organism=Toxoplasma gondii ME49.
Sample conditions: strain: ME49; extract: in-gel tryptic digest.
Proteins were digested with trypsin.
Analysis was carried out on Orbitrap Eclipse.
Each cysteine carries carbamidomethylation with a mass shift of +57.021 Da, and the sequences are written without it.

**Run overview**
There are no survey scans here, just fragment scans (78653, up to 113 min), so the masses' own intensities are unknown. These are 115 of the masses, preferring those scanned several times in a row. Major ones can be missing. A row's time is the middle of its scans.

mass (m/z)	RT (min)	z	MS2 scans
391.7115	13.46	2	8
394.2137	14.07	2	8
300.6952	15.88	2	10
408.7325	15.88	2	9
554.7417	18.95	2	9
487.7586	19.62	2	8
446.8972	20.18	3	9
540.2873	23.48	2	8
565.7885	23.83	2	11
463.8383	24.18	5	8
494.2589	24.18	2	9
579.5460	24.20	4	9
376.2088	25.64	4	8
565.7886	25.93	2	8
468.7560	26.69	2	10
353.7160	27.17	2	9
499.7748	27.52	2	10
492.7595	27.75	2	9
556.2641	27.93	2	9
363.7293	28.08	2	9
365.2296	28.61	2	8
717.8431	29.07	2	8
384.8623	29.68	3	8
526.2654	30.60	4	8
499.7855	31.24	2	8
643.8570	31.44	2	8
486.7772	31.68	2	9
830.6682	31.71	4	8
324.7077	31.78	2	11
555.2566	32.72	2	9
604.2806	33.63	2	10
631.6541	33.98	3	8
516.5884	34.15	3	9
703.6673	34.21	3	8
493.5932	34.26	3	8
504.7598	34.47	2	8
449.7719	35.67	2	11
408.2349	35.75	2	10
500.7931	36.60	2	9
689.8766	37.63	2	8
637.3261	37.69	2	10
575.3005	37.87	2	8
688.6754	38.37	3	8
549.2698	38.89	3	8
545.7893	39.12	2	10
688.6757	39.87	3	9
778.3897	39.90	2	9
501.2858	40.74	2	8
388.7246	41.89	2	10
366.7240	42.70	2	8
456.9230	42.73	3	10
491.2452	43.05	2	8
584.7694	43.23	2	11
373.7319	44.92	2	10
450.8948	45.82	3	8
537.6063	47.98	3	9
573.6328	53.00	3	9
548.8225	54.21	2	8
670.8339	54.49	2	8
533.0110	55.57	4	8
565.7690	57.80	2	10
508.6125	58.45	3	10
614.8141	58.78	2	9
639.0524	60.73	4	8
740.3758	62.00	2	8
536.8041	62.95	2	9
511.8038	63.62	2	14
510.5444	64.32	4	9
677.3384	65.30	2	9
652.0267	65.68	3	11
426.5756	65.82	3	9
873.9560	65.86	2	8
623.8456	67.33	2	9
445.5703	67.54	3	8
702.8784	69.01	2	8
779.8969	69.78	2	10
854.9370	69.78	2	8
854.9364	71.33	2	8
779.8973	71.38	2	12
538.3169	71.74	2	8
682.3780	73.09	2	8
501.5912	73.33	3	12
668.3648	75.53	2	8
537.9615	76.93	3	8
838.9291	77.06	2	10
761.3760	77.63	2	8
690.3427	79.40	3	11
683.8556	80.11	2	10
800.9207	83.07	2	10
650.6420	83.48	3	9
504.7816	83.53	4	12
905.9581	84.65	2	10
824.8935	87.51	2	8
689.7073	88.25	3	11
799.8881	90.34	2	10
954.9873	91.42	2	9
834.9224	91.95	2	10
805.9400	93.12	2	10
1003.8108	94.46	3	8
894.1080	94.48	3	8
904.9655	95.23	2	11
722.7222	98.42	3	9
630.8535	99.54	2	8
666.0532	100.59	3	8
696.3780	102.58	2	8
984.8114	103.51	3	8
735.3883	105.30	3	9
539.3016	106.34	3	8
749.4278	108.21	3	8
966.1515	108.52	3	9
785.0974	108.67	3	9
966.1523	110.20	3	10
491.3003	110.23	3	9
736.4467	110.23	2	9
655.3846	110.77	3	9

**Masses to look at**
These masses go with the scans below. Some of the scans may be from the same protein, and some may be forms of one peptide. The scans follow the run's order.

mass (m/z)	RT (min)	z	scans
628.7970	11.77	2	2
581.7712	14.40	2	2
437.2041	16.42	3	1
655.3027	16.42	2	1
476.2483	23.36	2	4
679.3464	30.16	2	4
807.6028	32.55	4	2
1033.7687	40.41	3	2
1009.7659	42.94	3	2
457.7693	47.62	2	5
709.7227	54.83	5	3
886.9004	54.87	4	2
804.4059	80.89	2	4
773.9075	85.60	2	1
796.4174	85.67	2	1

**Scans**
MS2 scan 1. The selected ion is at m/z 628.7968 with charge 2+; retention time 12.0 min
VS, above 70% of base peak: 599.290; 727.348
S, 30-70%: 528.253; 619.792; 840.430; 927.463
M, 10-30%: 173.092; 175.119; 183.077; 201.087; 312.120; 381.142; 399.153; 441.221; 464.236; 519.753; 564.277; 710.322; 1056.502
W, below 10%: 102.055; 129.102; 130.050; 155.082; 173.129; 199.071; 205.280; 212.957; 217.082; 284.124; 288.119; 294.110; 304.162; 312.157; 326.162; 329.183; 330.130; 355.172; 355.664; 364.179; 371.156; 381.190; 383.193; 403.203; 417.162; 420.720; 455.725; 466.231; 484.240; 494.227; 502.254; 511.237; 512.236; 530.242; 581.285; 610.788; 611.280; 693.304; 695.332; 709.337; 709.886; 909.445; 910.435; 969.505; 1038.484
Call: EAESLQASHER - almost certain, 99%
Fragment matches: a1 102.055 | a2 173.092 | y1 175.119 | b2-H2O 183.077 | int ES-H2O 199.071 | b2 201.087 | int ES 217.082 | int AES 288.119 | y2 304.162 | b3-H2O 312.120 | int SLQ 329.183 | b3 330.130 | y6-H2O^2 355.172 | y6-NH3^2 355.664 | y6^2 364.179 | b4-H2O 399.153 | b4 417.162 | y7^2 420.720 | y3 441.221 | y8-NH3^2 455.725 | y8^2 464.236 | a5 502.254 | b5-H2O 512.236 | y9-H2O^2 519.753 | y4 528.253 | b5 530.242 | y10^2 564.277 | y5-H2O 581.285 | y5 599.290 | prec-H2O^2 619.792 | y6-H2O 709.337 | y6-NH3 710.322 | y6 727.348 | y7 840.430 | y8-NH3 910.435 | y8 927.463 | y9 1056.502

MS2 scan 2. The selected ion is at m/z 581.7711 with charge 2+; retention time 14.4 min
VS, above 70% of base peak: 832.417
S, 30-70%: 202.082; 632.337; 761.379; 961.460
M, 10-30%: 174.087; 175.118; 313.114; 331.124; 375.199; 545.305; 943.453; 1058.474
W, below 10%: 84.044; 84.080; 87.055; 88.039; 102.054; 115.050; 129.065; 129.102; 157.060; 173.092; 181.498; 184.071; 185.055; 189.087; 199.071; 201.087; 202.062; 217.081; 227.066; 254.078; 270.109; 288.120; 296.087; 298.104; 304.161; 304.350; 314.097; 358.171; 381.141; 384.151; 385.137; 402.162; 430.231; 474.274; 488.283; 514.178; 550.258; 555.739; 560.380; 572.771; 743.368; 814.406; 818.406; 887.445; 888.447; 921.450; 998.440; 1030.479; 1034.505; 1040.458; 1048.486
Call: NSEAESGIAER - almost certain, 99%
Fragment matches: imm E-H2O 84.044 | a1 87.055 | imm E 102.054 | int EA-CO 173.092 | a2 174.087 | y1 175.118 | b2-H2O 184.071 | b2-NH3 185.055 | int SE-CO 189.087 | int SE-H2O 199.071 | int EA 201.087 | b2 202.082 | int SE 217.081 | int SEA-H2O 270.109 | int SEA 288.120 | y2 304.161 | b3-H2O 313.114 | b3-NH3 314.097 | b3 331.124 | y3-NH3 358.171 | y3 375.199 | b4-H2O 384.151 | b4-NH3 385.137 | b4 402.162 | y4 488.283 | b5-NH3 514.178 | y5 545.305 | prec-H2O^2 572.771 | y6 632.337 | y7-H2O 743.368 | y7 761.379 | y8-H2O 814.406 | y8 832.417 | y9-H2O 943.453 | y9 961.460 | y10-H2O 1030.479 | y10 1048.486

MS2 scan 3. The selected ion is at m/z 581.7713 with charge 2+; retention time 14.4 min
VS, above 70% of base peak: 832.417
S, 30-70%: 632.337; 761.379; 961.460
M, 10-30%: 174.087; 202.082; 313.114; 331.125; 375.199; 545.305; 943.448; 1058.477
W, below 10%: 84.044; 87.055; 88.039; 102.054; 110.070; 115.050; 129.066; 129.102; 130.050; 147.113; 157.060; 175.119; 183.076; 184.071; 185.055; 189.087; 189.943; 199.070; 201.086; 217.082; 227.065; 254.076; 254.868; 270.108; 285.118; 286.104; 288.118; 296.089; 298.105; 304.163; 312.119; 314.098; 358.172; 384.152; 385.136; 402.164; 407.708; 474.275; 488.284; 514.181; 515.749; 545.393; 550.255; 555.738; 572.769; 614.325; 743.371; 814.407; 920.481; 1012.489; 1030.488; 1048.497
The same precursor as scan 2 and at about the same time. The peaks in common include scan 2's y3, y4, y5, y6, y7, y8, y9 and y10.
Call: NSEAESGIAER - almost certain, 99%
Fragment matches: imm E-H2O 84.044 | a1 87.055 | imm E 102.054 | a2 174.087 | y1 175.119 | int EA-H2O 183.076 | b2-H2O 184.071 | b2-NH3 185.055 | int SE-CO 189.087 | int SE-H2O 199.070 | int EA 201.086 | b2 202.082 | int SE 217.082 | int SEA-H2O 270.108 | int SEA 288.118 | y2 304.163 | b3-H2O 313.114 | b3-NH3 314.098 | b3 331.125 | y3-NH3 358.172 | y3 375.199 | b4-H2O 384.152 | b4-NH3 385.136 | b4 402.164 | y8-H2O^2 407.708 | y4 488.284 | b5-NH3 514.181 | y10-H2O^2 515.749 | y5 545.305 | prec-H2O^2 572.769 | y6-H2O 614.325 | y6 632.337 | y7-H2O 743.371 | y7 761.379 | y8-H2O 814.407 | y8 832.417 | y9-H2O 943.448 | y9 961.460 | y10-H2O 1030.488 | y10 1048.497

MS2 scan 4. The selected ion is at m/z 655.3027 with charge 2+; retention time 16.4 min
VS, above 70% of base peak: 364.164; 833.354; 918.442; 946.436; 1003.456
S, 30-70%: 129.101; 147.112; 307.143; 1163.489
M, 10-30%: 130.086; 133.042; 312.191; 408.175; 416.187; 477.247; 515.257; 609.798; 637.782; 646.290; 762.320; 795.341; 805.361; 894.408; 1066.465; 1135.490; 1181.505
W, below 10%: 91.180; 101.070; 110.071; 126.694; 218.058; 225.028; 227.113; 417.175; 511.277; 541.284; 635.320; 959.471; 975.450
Call: SRGDVCSAIGCK - almost certain, 99%
Fragment matches: y1-H2O 129.101 | y1-NH3 130.086 | imm C(cam) 133.042 | y1 147.112 | int GC 218.058 | b2-NH3 227.113 | y2 307.143 | y3 364.164 | b8-H2O^2 408.175 | b4 416.187 | b8^2 417.175 | y4 477.247 | b5 515.257 | y6 635.320 | prec-H2O^2 646.290 | b7 762.320 | y7 795.341 | a8 805.361 | b8 833.354 | y8 894.408 | a9 918.442 | b9 946.436 | b10 1003.456 | y10 1066.465 | a11 1135.490 | b11 1163.489

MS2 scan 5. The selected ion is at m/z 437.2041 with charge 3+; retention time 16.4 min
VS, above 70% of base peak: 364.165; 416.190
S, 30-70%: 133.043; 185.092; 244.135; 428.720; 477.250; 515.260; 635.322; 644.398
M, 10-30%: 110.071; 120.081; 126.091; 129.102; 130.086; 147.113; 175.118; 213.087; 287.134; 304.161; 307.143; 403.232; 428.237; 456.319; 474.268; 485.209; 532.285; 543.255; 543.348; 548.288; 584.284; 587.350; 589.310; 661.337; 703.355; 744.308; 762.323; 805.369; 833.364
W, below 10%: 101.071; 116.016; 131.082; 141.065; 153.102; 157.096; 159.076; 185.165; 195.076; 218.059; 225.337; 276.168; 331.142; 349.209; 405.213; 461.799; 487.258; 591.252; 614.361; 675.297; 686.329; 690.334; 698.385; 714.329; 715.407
The same neutral mass as scan 4, at another charge and at about the same time. The peaks in common include that scan's b5, b7, b8, y1, y2, y3, y4 and y6.
Call: SRGDVCSAIGCK - almost certain, 99%
Fragment matches: y1-H2O 129.102 | y1-NH3 130.086 | imm C(cam) 133.043 | y1 147.113 | y2 307.143 | int IGC 331.142 | y3 364.165 | b4 416.190 | y4 477.250 | b5 515.260 | y5 548.288 | y6 635.322 | b6 675.297 | b7-H2O 744.308 | b7 762.323 | a8 805.369 | b8 833.364

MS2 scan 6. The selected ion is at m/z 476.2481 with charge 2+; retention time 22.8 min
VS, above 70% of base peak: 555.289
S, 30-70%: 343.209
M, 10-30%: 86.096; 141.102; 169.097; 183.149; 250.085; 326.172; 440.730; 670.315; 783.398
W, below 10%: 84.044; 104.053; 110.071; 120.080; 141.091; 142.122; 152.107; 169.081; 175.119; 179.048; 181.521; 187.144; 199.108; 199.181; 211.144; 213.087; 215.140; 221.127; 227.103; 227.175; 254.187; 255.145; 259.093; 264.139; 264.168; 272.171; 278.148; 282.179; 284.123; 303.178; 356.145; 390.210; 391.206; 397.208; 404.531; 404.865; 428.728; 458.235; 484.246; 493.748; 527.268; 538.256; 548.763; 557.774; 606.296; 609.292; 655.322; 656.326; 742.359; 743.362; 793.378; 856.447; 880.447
Call: APLDPDAPR - almost certain, 99%
Fragment matches: imm L/I 86.096 | a2 141.102 | b2 169.097 | y1 175.119 | int PL-CO 183.149 | int PL 211.144 | int DP 213.087 | a3 254.187 | y2-NH3 255.145 | b3-H2O 264.168 | y2 272.171 | y5^2 278.148 | b3 282.179 | int PDA 284.123 | int PLD 326.172 | y3 343.209 | b4 397.208 | y8^2 440.730 | y4 458.235 | y5-NH3 538.256 | y5 555.289 | b6 609.292 | y6 670.315 | y7 783.398 | y8 880.447

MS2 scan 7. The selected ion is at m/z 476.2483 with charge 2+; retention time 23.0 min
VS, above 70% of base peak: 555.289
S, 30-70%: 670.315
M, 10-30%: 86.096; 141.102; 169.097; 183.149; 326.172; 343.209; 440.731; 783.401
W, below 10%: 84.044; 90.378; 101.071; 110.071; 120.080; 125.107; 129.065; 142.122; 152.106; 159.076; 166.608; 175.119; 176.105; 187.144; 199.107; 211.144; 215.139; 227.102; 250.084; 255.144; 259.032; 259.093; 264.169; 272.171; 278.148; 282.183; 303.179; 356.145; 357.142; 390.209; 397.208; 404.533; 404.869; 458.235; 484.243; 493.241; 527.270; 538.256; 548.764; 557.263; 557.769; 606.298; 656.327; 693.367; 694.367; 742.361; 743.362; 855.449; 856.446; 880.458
The same precursor as scan 6 and at about the same time. Recurring here: scan 6's y3, y4, y5, y5^2, y6, y7, y8 and y8^2.
Call: APLDPDAPR - almost certain, 99%
Fragment matches: imm L/I 86.096 | a2 141.102 | b2 169.097 | y1 175.119 | int PL-CO 183.149 | int PL 211.144 | y2-NH3 255.144 | b3-H2O 264.169 | y2 272.171 | y5^2 278.148 | b3 282.183 | int PLD 326.172 | y3 343.209 | b4 397.208 | y8^2 440.731 | y4 458.235 | y5-NH3 538.256 | y5 555.289 | y6 670.315 | y7 783.401 | y8 880.458

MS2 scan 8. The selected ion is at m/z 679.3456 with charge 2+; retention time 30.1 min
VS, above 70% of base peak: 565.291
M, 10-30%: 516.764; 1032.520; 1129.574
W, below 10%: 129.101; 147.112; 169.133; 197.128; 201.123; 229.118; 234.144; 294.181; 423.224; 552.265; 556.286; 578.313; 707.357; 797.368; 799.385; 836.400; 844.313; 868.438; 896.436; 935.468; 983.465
Call: VEPPVEESTGVSK - almost certain, 99%
Fragment matches: y1-H2O 129.101 | y1 147.112 | int PV-CO 169.133 | int PV 197.128 | a2 201.123 | b2 229.118 | y2 234.144 | int PPV 294.181 | b4 423.224 | y10^2 516.764 | int PPVEE 552.265 | y11-H2O^2 556.286 | y11^2 565.291 | y6 578.313 | y7 707.357 | y8 836.400 | y9 935.468 | y10 1032.520 | y11 1129.574

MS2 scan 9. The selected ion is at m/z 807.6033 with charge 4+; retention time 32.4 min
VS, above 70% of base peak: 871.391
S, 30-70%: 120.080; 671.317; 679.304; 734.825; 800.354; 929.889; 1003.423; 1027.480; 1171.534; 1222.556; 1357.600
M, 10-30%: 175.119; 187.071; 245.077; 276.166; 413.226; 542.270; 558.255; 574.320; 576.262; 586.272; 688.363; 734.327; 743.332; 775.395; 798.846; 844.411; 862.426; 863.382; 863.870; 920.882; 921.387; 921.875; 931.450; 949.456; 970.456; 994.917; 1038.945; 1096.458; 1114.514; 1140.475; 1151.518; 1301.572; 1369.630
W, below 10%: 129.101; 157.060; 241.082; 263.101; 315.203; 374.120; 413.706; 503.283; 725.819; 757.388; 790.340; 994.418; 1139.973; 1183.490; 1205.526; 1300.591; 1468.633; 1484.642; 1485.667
Call: KSVSTANSSSSDAFDEEQGEGSGVAEEEHTR - almost certain, 99%
Fragment matches: imm F 120.080 | y1 175.119 | int DA 187.071 | int DE 245.077 | int FD 263.101 | y2 276.166 | b3 315.203 | int DEE 374.120 | y3 413.226 | b5 503.283 | y4 542.270 | b6 574.320 | b12^2 576.262 | y11^2 586.272 | y5 671.317 | y13^2 679.304 | b7 688.363 | y14-NH3^2 734.825 | y14^2 743.332 | b8-H2O 757.388 | b8 775.395 | y6 800.354 | b9-H2O 844.411 | b9 862.426 | y16-NH3^2 863.870 | y7 871.391 | y17-H2O^2 920.882 | y17-H2O^2 13C 921.387 | y17^2 929.889 | b10-H2O 931.450 | b10 949.456 | y8 970.456 | y18-H2O^2 994.418 | y18-NH3^2 994.917 | y18^2 1003.423 | y9 1027.480 | y19^2 1038.945 | y20^2 1096.458 | y10 1114.514 | y21^2 1139.973 | y21^2 13C 1140.475 | b12 1151.518 | y11 1171.534 | y22^2 1183.490 | b13-NH3 1205.526 | b13 1222.556 | y13 1357.600 | b14 1369.630 | y14-NH3 1468.633 | b15 1484.642 | y14 1485.667

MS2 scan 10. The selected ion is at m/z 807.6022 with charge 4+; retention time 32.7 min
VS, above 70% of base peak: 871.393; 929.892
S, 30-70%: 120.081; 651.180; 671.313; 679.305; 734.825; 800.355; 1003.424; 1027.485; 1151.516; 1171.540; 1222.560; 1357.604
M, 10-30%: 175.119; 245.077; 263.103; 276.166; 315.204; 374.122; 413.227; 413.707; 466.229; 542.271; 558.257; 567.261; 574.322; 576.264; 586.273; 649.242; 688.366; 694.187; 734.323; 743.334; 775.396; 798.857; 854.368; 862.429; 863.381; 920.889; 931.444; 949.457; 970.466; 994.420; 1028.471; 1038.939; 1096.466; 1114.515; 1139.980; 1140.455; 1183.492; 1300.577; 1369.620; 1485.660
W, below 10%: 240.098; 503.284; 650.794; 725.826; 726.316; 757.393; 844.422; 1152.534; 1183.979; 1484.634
The same precursor as scan 9 and at about the same time. Recurring here: that scan's y14, y14^2, y17^2, y18^2, y19^2, y20^2, y21^2 and y22^2.
Call: KSVSTANSSSSDAFDEEQGEGSGVAEEEHTR - almost certain, 99%
Fragment matches: imm F 120.081 | y1 175.119 | int DE 245.077 | int FD 263.103 | y2 276.166 | b3 315.204 | int DEE 374.122 | y3 413.227 | b10-H2O^2 466.229 | b5 503.284 | y4 542.271 | b12-H2O^2 567.261 | b6 574.322 | b12^2 576.264 | y11^2 586.273 | y12^2 650.794 | y5 671.313 | y13^2 679.305 | b7 688.366 | b15-NH3^2 734.323 | y14-NH3^2 734.825 | y14^2 743.334 | b8-H2O 757.393 | b8 775.396 | y15-H2O^2 798.857 | y6 800.355 | b9-H2O 844.422 | y7-NH3 854.368 | b9 862.429 | y7 871.393 | y17-H2O^2 920.889 | y17^2 929.892 | b10-H2O 931.444 | b10 949.457 | y8 970.466 | y18-H2O^2 994.420 | y18^2 1003.424 | y9 1027.485 | y19^2 1038.939 | y20^2 1096.466 | y10 1114.515 | y21^2 1139.980 | b12 1151.516 | y11 1171.540 | y22^2 1183.492 | b13 1222.560 | y12 1300.577 | y13 1357.604 | b14 1369.620 | y14 1485.660

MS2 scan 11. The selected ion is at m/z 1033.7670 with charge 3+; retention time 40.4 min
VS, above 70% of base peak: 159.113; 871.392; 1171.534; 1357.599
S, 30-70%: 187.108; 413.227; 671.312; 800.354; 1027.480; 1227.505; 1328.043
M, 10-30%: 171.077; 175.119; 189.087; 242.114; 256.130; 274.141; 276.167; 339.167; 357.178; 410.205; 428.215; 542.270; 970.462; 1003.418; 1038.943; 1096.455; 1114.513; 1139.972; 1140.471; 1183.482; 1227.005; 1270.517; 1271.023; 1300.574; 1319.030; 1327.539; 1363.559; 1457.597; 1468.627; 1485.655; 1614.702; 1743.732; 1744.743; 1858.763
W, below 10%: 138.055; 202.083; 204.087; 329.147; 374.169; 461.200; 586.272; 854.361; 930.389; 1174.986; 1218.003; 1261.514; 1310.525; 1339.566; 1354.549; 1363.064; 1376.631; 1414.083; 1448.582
Compared with scan 10, this peptide measures about 128.10 Da lighter. Recurring here: that scan's y12, y13, y14, y18^2, y19^2, y20^2, y21^2 and y22^2. Moved by the same mass: that scan's b3 to 187.108 (b2 here).
Call: SVSTANSSSSDAFDEEQGEGSGVAEEEHTR - almost certain, 99%
Fragment matches: a2 159.113 | int ST-H2O 171.077 | y1 175.119 | b2 187.108 | int ST 189.087 | int NS 202.083 | b3-H2O 256.130 | b3 274.141 | y2 276.167 | b4-H2O 357.178 | int STAN 374.169 | y3 413.227 | b5-H2O 428.215 | y4 542.270 | y11^2 586.272 | y5 671.312 | y6 800.354 | y7-NH3 854.361 | y7 871.392 | y8 970.462 | y18^2 1003.418 | y9 1027.480 | y19^2 1038.943 | y20^2 1096.455 | y10 1114.513 | y21^2 1139.972 | y21^2 13C 1140.471 | y11 1171.534 | y22-NH3^2 1174.986 | y22^2 1183.482 | y23-H2O^2 1218.003 | y23^2 1227.005 | y23^2 13C 1227.505 | y24-H2O^2 1261.514 | y24^2 1270.517 | y24^2 13C 1271.023 | y12 1300.574 | y25-NH3^2 1319.030 | y25^2 1327.539 | y26-NH3^2 1354.549 | y13 1357.599 | y26^2 1363.064 | y26^2 13C 1363.559 | y28-NH3^2 1448.582 | y14-NH3 1468.627 | y14 1485.655 | y15 1614.702 | y16 1743.732 | y16 13C 1744.743 | y17 1858.763

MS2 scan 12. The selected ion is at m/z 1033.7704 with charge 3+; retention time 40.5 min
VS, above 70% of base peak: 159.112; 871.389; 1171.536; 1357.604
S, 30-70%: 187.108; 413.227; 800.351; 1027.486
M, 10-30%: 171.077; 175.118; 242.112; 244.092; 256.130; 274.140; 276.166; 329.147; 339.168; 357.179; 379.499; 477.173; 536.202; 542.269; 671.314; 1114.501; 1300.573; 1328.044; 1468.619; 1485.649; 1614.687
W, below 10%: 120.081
The same precursor as scan 11 and at about the same time. Shared peaks include that scan's y7, y9, y10, y11, y12, y13, y14 and y15.
Call: SVSTANSSSSDAFDEEQGEGSGVAEEEHTR - almost certain, 99%
Fragment matches: imm F 120.081 | a2 159.112 | y1 175.118 | b2 187.108 | int GEG 244.092 | b3-H2O 256.130 | b3 274.140 | y2 276.166 | b4-H2O 357.179 | y3 413.227 | y4 542.269 | y5 671.314 | y6 800.351 | y7 871.389 | y9 1027.486 | y10 1114.501 | y11 1171.536 | y12 1300.573 | y13 1357.604 | y14-NH3 1468.619 | y14 1485.649 | y15 1614.687

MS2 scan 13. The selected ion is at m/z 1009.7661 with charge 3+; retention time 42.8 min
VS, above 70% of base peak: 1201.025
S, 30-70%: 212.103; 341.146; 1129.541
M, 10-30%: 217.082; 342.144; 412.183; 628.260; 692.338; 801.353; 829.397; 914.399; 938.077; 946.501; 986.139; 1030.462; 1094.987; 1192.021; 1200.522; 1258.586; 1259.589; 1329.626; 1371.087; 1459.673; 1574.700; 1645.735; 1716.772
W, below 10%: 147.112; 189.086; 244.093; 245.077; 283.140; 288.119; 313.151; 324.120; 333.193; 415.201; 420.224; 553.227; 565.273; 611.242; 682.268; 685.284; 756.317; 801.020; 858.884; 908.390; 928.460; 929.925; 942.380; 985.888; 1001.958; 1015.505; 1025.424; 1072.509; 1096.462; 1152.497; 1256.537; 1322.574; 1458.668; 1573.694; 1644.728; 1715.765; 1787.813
Call: SEAPNEPDEGGSAAAADEAEGGSVHGSQSWK - almost certain, 99%
Fragment matches: y1 147.112 | a2 189.086 | b2 217.082 | int EGG 244.093 | int APN 283.140 | b3 288.119 | y2 333.193 | int PNE 341.146 | int EAPN 412.183 | y7^2 415.201 | y3 420.224 | int PNEPD 553.227 | y11^2 565.273 | b6 628.260 | int PNEPDE 682.268 | y6 692.338 | y7 829.397 | y8 928.460 | y9 1015.505 | y10 1072.509 | y11 1129.541 | y25-NH3^2 1192.021 | y25^2 1200.522 | y26-NH3^2 1256.537 | y12 1258.586 | y12 13C 1259.589 | y13 1329.626 | y14 1458.668 | y14 13C 1459.673 | y15 1573.694 | y15 13C 1574.700 | y16 1644.728 | y16 13C 1645.735 | y17 1715.765

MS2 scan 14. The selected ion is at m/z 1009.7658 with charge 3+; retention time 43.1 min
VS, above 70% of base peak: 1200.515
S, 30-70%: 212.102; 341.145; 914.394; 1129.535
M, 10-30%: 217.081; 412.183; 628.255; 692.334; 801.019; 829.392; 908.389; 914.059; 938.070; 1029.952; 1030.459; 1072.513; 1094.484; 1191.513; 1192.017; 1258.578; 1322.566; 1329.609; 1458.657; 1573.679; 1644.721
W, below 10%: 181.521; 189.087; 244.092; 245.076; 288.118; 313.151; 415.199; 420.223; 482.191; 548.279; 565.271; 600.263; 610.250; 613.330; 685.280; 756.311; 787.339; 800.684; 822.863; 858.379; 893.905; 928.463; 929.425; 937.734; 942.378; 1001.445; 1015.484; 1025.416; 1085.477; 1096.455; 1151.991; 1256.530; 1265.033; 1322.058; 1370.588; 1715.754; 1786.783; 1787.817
Same precursor as scan 13 and at about the same time. Recurring here: that scan's y11^2, y12, y13, y14, y15, y16, y17 and y25^2.
Call: SEAPNEPDEGGSAAAADEAEGGSVHGSQSWK - almost certain, 99%
Fragment matches: a2 189.087 | int PN 212.102 | b2 217.081 | int NE 244.092 | int DE 245.076 | b3 288.118 | int PNE 341.145 | int EAPN 412.183 | y7^2 415.199 | y3 420.223 | b5-NH3 482.191 | y4 548.279 | y11^2 565.271 | a6 600.263 | b6-H2O 610.250 | b6 628.255 | y6 692.334 | y15^2 787.339 | y16^2 822.863 | y7 829.392 | y17^2 858.379 | y18^2 893.905 | y28^3 914.059 | y28^3 13C 914.394 | y8 928.463 | y19^2 929.425 | y29^3 937.734 | y29^3 13C 938.070 | y21^2 1001.445 | y9 1015.484 | y22^2 1029.952 | y22^2 13C 1030.459 | y10 1072.513 | y23-H2O^2 1085.477 | y23^2 1094.484 | y11 1129.535 | y24^2 1151.991 | y25-H2O^2 1191.513 | y25-H2O^2 13C 1192.017 | y25^2 1200.515 | y26-NH3^2 1256.530 | y12 1258.578 | y26^2 1265.033 | y27^2 1322.058 | y27^2 13C 1322.566 | y13 1329.609 | y28^2 1370.588 | y14 1458.657 | y15 1573.679 | y16 1644.721 | y17 1715.754 | y18 1786.783

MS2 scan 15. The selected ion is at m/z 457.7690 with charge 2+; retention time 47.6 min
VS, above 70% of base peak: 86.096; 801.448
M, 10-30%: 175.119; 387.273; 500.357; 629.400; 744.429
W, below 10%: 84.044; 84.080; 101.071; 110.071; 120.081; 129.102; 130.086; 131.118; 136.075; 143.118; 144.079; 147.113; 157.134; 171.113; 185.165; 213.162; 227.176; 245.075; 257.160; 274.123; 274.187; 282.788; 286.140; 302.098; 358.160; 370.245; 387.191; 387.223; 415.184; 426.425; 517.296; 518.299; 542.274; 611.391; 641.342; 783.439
Call: IGDEILVR - almost certain, 99%
Fragment matches: imm E-H2O 84.044 | imm L/I 86.096 | a2 143.118 | b2 171.113 | y1 175.119 | int LV-CO 185.165 | int LV 213.162 | int IL 227.176 | int DE 245.075 | y2-NH3 257.160 | y2 274.187 | b3 286.140 | int GDE 302.098 | int DEI 358.160 | y3-NH3 370.245 | a4 387.191 | y3 387.273 | b4 415.184 | y4 500.357 | y5-H2O 611.391 | y5 629.400 | y6 744.429 | y7-H2O 783.439 | y7 801.448

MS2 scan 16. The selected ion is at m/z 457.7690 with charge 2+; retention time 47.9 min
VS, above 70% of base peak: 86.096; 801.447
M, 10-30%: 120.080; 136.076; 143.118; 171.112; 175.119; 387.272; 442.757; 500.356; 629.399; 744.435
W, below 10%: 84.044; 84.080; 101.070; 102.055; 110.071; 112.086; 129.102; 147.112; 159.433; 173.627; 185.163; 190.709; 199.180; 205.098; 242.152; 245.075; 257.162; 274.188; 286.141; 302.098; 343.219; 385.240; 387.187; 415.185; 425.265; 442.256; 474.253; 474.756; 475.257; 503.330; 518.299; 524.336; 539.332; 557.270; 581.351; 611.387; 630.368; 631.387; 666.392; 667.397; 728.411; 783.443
Same precursor as scan 15 and at about the same time. Recurring here: scan 15's b3, b4, y1, y2, y3, y4, y5 and y7.
Call: IGDEILVR - almost certain, 99%
Fragment matches: imm E-H2O 84.044 | imm L/I 86.096 | imm E 102.055 | imm R-NH3 112.086 | a2 143.118 | b2 171.112 | y1 175.119 | int DE 245.075 | y2-NH3 257.162 | y2 274.188 | b3 286.141 | int GDE 302.098 | a4 387.187 | y3 387.272 | b4 415.185 | y4 500.356 | y5-H2O 611.387 | y5 629.399 | y7-H2O 783.443 | y7 801.447

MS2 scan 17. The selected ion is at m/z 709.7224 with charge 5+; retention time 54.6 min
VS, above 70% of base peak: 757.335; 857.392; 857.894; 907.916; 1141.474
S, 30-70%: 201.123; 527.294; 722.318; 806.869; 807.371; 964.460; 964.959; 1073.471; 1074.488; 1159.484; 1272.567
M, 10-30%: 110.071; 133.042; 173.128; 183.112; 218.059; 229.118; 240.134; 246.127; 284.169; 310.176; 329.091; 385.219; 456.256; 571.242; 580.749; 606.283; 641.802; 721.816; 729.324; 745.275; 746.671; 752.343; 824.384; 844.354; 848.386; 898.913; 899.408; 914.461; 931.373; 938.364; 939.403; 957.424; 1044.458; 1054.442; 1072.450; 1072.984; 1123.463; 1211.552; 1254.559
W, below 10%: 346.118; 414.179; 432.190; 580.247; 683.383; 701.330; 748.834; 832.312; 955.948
Call: EVVNRDEDDSLQGCLTTVACAHCSGSGVAATHK - almost certain, 99%
Fragment matches: imm H 110.071 | imm C(cam) 133.042 | a2 201.123 | int GC 218.059 | b2 229.118 | y2 284.169 | b3-H2O 310.176 | int QGC 346.118 | y3 385.219 | int GCLT 432.190 | y4 456.256 | y5 527.294 | b10-H2O^2 571.242 | b10^2 580.247 | b10^2 13C 580.749 | y12^2 606.283 | y13^2 641.802 | y7 683.383 | y14^2 721.816 | y14^2 13C 722.318 | b13^2 729.324 | y15^2 757.335 | y16^2 806.869 | y16^2 13C 807.371 | y17-H2O^2 848.386 | y17^2 857.392 | y17^2 13C 857.894 | y18-H2O^2 898.913 | y18-NH3^2 899.408 | y18^2 907.916 | y10 914.461 | y19-NH3^2 955.948 | b8 957.424 | y19^2 964.460 | y19^2 13C 964.959 | a9 1044.458 | b9-H2O 1054.442 | b9 1072.450 | y21^2 1072.984 | b10-H2O 1141.474 | b10 1159.484 | y12 1211.552 | b11-H2O 1254.559 | b11 1272.567

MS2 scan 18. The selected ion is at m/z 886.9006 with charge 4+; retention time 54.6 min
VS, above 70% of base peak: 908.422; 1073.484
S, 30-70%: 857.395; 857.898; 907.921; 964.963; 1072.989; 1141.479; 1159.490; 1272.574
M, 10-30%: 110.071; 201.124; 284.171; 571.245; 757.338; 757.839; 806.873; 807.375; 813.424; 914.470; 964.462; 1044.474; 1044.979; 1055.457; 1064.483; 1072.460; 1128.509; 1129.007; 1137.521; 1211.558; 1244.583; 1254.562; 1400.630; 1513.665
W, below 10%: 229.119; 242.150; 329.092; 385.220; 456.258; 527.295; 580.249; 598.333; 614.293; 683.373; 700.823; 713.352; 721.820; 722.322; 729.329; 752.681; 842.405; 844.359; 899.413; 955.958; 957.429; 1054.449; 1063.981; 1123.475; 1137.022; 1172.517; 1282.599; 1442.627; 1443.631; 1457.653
The same neutral mass as scan 17, in a different charge state and at about the same time. Recurring here: scan 17's y12, y14^2, y15^2, y16^2, y17^2, y18^2, y19^2 and y21^2.
Call: EVVNRDEDDSLQGCLTTVACAHCSGSGVAATHK - almost certain, 99%
Fragment matches: imm H 110.071 | a2 201.124 | b2 229.119 | int LQ 242.150 | y2 284.171 | y3 385.220 | y4 456.258 | y5 527.295 | b10-H2O^2 571.245 | b10^2 580.249 | b5 598.333 | b12^2 700.823 | y14^2 721.820 | y14^2 13C 722.322 | b13^2 729.329 | y15^2 757.338 | y15^2 13C 757.839 | y16^2 806.873 | y16^2 13C 807.375 | b7 842.405 | y17^2 857.395 | y17^2 13C 857.898 | y18-NH3^2 899.413 | y18^2 907.921 | y18^2 13C 908.422 | y10 914.470 | y19-NH3^2 955.958 | b8 957.429 | y19^2 964.462 | y19^2 13C 964.963 | y20^2 1044.474 | y20^2 13C 1044.979 | b9-H2O 1054.449 | b9-H2O 13C 1055.457 | y21-H2O^2 1063.981 | y21-NH3^2 1064.483 | b9 1072.460 | y21^2 1072.989 | y21^2 13C 1073.484 | y22-NH3^2 1128.509 | y22-NH3^2 13C 1129.007 | y22^2 1137.022 | y22^2 13C 1137.521 | b10-H2O 1141.479 | b10 1159.490 | y12 1211.558 | a11 1244.583 | b11-H2O 1254.562 | b11 1272.574 | y13 1282.599 | b12 1400.630 | y14 1442.627 | y14 13C 1443.631 | b13 1457.653 | y15 1513.665

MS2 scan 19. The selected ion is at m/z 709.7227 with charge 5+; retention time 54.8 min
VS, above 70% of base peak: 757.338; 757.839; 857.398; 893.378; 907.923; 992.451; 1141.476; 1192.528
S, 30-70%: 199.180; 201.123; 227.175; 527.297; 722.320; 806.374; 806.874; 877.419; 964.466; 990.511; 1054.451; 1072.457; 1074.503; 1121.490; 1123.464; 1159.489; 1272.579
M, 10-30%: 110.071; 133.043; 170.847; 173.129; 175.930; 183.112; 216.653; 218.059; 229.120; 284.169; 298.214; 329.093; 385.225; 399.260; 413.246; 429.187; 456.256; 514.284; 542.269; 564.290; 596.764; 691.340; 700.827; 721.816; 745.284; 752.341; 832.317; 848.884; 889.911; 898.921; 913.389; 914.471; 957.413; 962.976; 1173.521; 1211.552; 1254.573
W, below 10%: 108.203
The same precursor as scan 17 and at about the same time. Shared peaks include that scan's y10, y12, y14^2, y15^2, y16^2, y17^2, y18^2 and y19^2.
Call: EVVNRDEDDSLQGCLTTVACAHCSGSGVAATHK - almost certain, 99%
Fragment matches: imm H 110.071 | imm C(cam) 133.043 | a2 201.123 | int GC 218.059 | b2 229.120 | y2 284.169 | y3 385.225 | y4 456.256 | y5 527.297 | b12^2 700.827 | y14^2 721.816 | y14^2 13C 722.320 | y15^2 757.338 | y15^2 13C 757.839 | y16^2 806.874 | y17-NH3^2 848.884 | y17^2 857.398 | y18-H2O^2 898.921 | y18^2 907.923 | y10 914.471 | b8 957.413 | y19^2 964.466 | b9-H2O 1054.451 | b9 1072.457 | y11 1074.503 | b10-H2O 1141.476 | b10 1159.489 | y12 1211.552 | b11-H2O 1254.573 | b11 1272.579
Apparently also in the isolation window: ILAEVSDCELGGR, 2+, precursor 709.85. Ions: b2 227.175 | b3 298.214 | y8 893.378 | y9 992.451 | y10 1121.490 | y11 1192.528

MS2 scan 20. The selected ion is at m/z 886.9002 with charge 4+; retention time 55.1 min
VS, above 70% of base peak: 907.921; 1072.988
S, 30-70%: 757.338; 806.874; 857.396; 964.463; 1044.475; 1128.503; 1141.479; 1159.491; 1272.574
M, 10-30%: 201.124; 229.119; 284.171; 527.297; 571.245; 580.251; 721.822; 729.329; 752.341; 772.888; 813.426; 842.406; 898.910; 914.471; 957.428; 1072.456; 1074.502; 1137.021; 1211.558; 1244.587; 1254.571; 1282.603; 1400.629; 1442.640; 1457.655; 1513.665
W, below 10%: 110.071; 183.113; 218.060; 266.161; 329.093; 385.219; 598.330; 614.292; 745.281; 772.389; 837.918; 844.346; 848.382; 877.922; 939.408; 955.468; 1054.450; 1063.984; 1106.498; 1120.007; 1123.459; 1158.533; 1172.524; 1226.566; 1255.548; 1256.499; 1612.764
Same precursor as scan 18 and at about the same time. Recurring here: scan 18's y15^2, y16^2, y17^2, y18^2, y19^2, y20^2, y21^2 and y22^2.
Call: EVVNRDEDDSLQGCLTTVACAHCSGSGVAATHK - almost certain, 99%
Fragment matches: imm H 110.071 | a2 201.124 | int GC 218.060 | b2 229.119 | y2-H2O 266.161 | y2 284.171 | y3 385.219 | y5 527.297 | b10-H2O^2 571.245 | b10^2 580.251 | b5 598.330 | y14^2 721.822 | b13^2 729.329 | y15^2 757.338 | y16^2 806.874 | b7 842.406 | y17-H2O^2 848.382 | y17^2 857.396 | y18-H2O^2 898.910 | y18^2 907.921 | y10 914.471 | b8-H2O 939.408 | y19-H2O^2 955.468 | b8 957.428 | y19^2 964.463 | y20^2 1044.475 | b9-H2O 1054.450 | y21-H2O^2 1063.984 | b9 1072.456 | y21^2 1072.988 | y11 1074.502 | y22-NH3^2 1128.503 | y22^2 1137.021 | b10-H2O 1141.479 | b21-H2O^2 1158.533 | b10 1159.491 | y12 1211.558 | a11 1244.587 | b11-H2O 1254.571 | b11-NH3 1255.548 | b11 1272.574 | y13 1282.603 | b12 1400.629 | y14 1442.640 | b13 1457.655 | y15 1513.665

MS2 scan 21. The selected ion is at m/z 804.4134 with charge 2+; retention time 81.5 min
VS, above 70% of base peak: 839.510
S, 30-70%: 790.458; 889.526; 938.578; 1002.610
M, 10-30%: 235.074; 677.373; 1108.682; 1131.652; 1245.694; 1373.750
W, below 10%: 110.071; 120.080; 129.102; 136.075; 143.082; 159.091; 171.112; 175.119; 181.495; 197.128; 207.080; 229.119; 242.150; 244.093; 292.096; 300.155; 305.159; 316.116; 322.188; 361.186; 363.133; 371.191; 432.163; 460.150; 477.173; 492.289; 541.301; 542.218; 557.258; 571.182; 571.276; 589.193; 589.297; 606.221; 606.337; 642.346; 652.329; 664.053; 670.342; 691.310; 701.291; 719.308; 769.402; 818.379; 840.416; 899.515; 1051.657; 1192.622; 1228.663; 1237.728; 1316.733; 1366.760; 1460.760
Call: M(+15.99)SGANEIVLANGIFR - almost certain, 99%
Fragment matches: imm F 120.080 | int GI 171.112 | y1 175.119 | a2 207.080 | b2 235.074 | int NE 244.093 | b3 292.096 | y2-NH3 305.159 | y2 322.188 | b4 363.133 | b5-NH3 460.150 | b5 477.173 | y4 492.289 | b6-CH4SO 542.218 | b6-NH3 589.193 | b6 606.221 | y5 606.337 | y6 677.373 | a7 691.310 | b7-H2O 701.291 | b7 719.308 | y7 790.458 | b8 818.379 | y8 889.526 | y9 1002.610 | y10 1131.652 | y11-NH3 1228.663 | y11 1245.694 | y12 1316.733 | y13 1373.750

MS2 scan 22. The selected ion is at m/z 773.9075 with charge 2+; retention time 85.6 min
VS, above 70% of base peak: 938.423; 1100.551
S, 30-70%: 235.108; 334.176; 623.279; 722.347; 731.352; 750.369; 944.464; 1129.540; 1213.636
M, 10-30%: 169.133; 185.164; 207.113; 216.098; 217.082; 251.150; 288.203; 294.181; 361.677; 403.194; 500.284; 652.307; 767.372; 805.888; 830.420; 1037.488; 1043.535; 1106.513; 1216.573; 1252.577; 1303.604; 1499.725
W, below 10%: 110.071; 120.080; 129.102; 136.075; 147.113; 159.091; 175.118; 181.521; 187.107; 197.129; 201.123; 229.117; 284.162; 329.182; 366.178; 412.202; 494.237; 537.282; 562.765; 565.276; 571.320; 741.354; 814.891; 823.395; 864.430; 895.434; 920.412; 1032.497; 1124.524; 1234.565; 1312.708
Call: SFVIGVNVCAPDLR - almost certain, 99%
Fragment matches: imm F 120.080 | y1 175.118 | a2 207.113 | b2 235.108 | y2 288.203 | b3 334.176 | y4 500.284 | y5 571.320 | y6 731.352 | y7 830.420 | y8 944.464 | y9 1043.535 | y10 1100.551 | y11 1213.636 | y12 1312.708
Apparently also in the isolation window: HLDQEVTDVSQLVEPVSSPHQTEGWFK, 4+, precursor 773.87. Ions: y1 147.113 | b2 251.150 | y2 294.181 | b3 366.178 | b4 494.237 | y4 537.282 | b5 623.279 | b6 722.347 | y6 767.372 | b7 823.395 | y7 895.434 | b8 938.423 | y8 1032.497 | b9 1037.488 | b10 1124.524 | y9 1129.540 | y10 1216.573 | b11 1252.577 | y11 1303.604 | y13 1499.725

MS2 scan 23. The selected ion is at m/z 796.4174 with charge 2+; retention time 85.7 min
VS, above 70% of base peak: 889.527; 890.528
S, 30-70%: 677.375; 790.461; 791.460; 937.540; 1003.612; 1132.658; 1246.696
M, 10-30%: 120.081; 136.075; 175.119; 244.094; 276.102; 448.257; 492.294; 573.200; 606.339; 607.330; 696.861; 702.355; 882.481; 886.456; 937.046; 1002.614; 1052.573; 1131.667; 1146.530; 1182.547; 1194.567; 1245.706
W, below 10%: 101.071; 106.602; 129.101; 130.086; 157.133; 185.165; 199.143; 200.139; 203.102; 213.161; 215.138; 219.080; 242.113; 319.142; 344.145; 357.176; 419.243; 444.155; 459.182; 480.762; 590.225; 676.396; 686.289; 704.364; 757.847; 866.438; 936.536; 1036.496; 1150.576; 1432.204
Relative to scan 21, this peptide measures about 15.99 Da lighter. The peaks in common include scan 21's y4, y5, y6, y7, y8, y9, y10 and y11. Moved by the same mass: scan 21's b2 to 219.080, b3 to 276.102, b6 to 590.225.
Call: MSGANEIVLANGIFR - almost certain, 99%
Fragment matches: imm F 120.081 | y1 175.119 | b2 219.080 | b3 276.102 | int NEI 357.176 | b5-NH3 444.155 | y4 492.294 | b6-NH3 573.200 | b6 590.225 | y5 606.339 | y6 677.375 | b7-NH3 686.289 | y7 790.461 | y8 889.527 | y9 1002.614 | y10 1131.667 | y11 1245.706

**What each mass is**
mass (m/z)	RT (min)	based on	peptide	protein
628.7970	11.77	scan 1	EAESLQASHER	Transmembrane protein (S8G5S4)
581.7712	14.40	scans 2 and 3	NSEAESGIAER	Transmembrane protein (S8G5S4)
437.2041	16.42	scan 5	SRGDVCSAIGCK	Transmembrane protein (S8G5S4)
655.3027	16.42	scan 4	SRGDVCSAIGCK	Transmembrane protein (S8G5S4)
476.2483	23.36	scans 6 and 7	APLDPDAPR	Transmembrane protein (S8G5S4)
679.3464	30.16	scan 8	VEPPVEESTGVSK	Transmembrane protein (S8G5S4)
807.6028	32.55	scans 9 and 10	KSVSTANSSSSDAFDEEQGEGSGVAEEEHTR	Transmembrane protein (S8G5S4)
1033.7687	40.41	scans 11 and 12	SVSTANSSSSDAFDEEQGEGSGVAEEEHTR	Transmembrane protein (S8G5S4)
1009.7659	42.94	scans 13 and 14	SEAPNEPDEGGSAAAADEAEGGSVHGSQSWK	Transmembrane protein (S8G5S4)
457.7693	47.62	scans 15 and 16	IGDEILVR	Transmembrane protein (S8G5S4)
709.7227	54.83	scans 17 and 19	EVVNRDEDDSLQGCLTTVACAHCSGSGVAATHK	Transmembrane protein (S8G5S4)
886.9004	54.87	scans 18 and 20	EVVNRDEDDSLQGCLTTVACAHCSGSGVAATHK	Transmembrane protein (S8G5S4)
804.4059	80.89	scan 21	M(+15.99)SGANEIVLANGIFR	Transmembrane protein (S8G5S4)
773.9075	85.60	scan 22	SFVIGVNVCAPDLR	Transmembrane protein (S8G5S4)
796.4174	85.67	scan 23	MSGANEIVLANGIFR	Transmembrane protein (S8G5S4)

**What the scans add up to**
- Scans 1, 2, 3, 4, 5, 6, 7, 8, 9, 10, 11, 12, 13, 14, 15, 16, 17, 18, 19, 20, 21, 22 and 23: 12 peptides of Transmembrane protein (TGME49_225330, S8G5S4). These scans cover residues 149-221, 228-240, 316-326, 331-339, 344-388, 395-409, 417-424 and 430-443 of its 699 residues.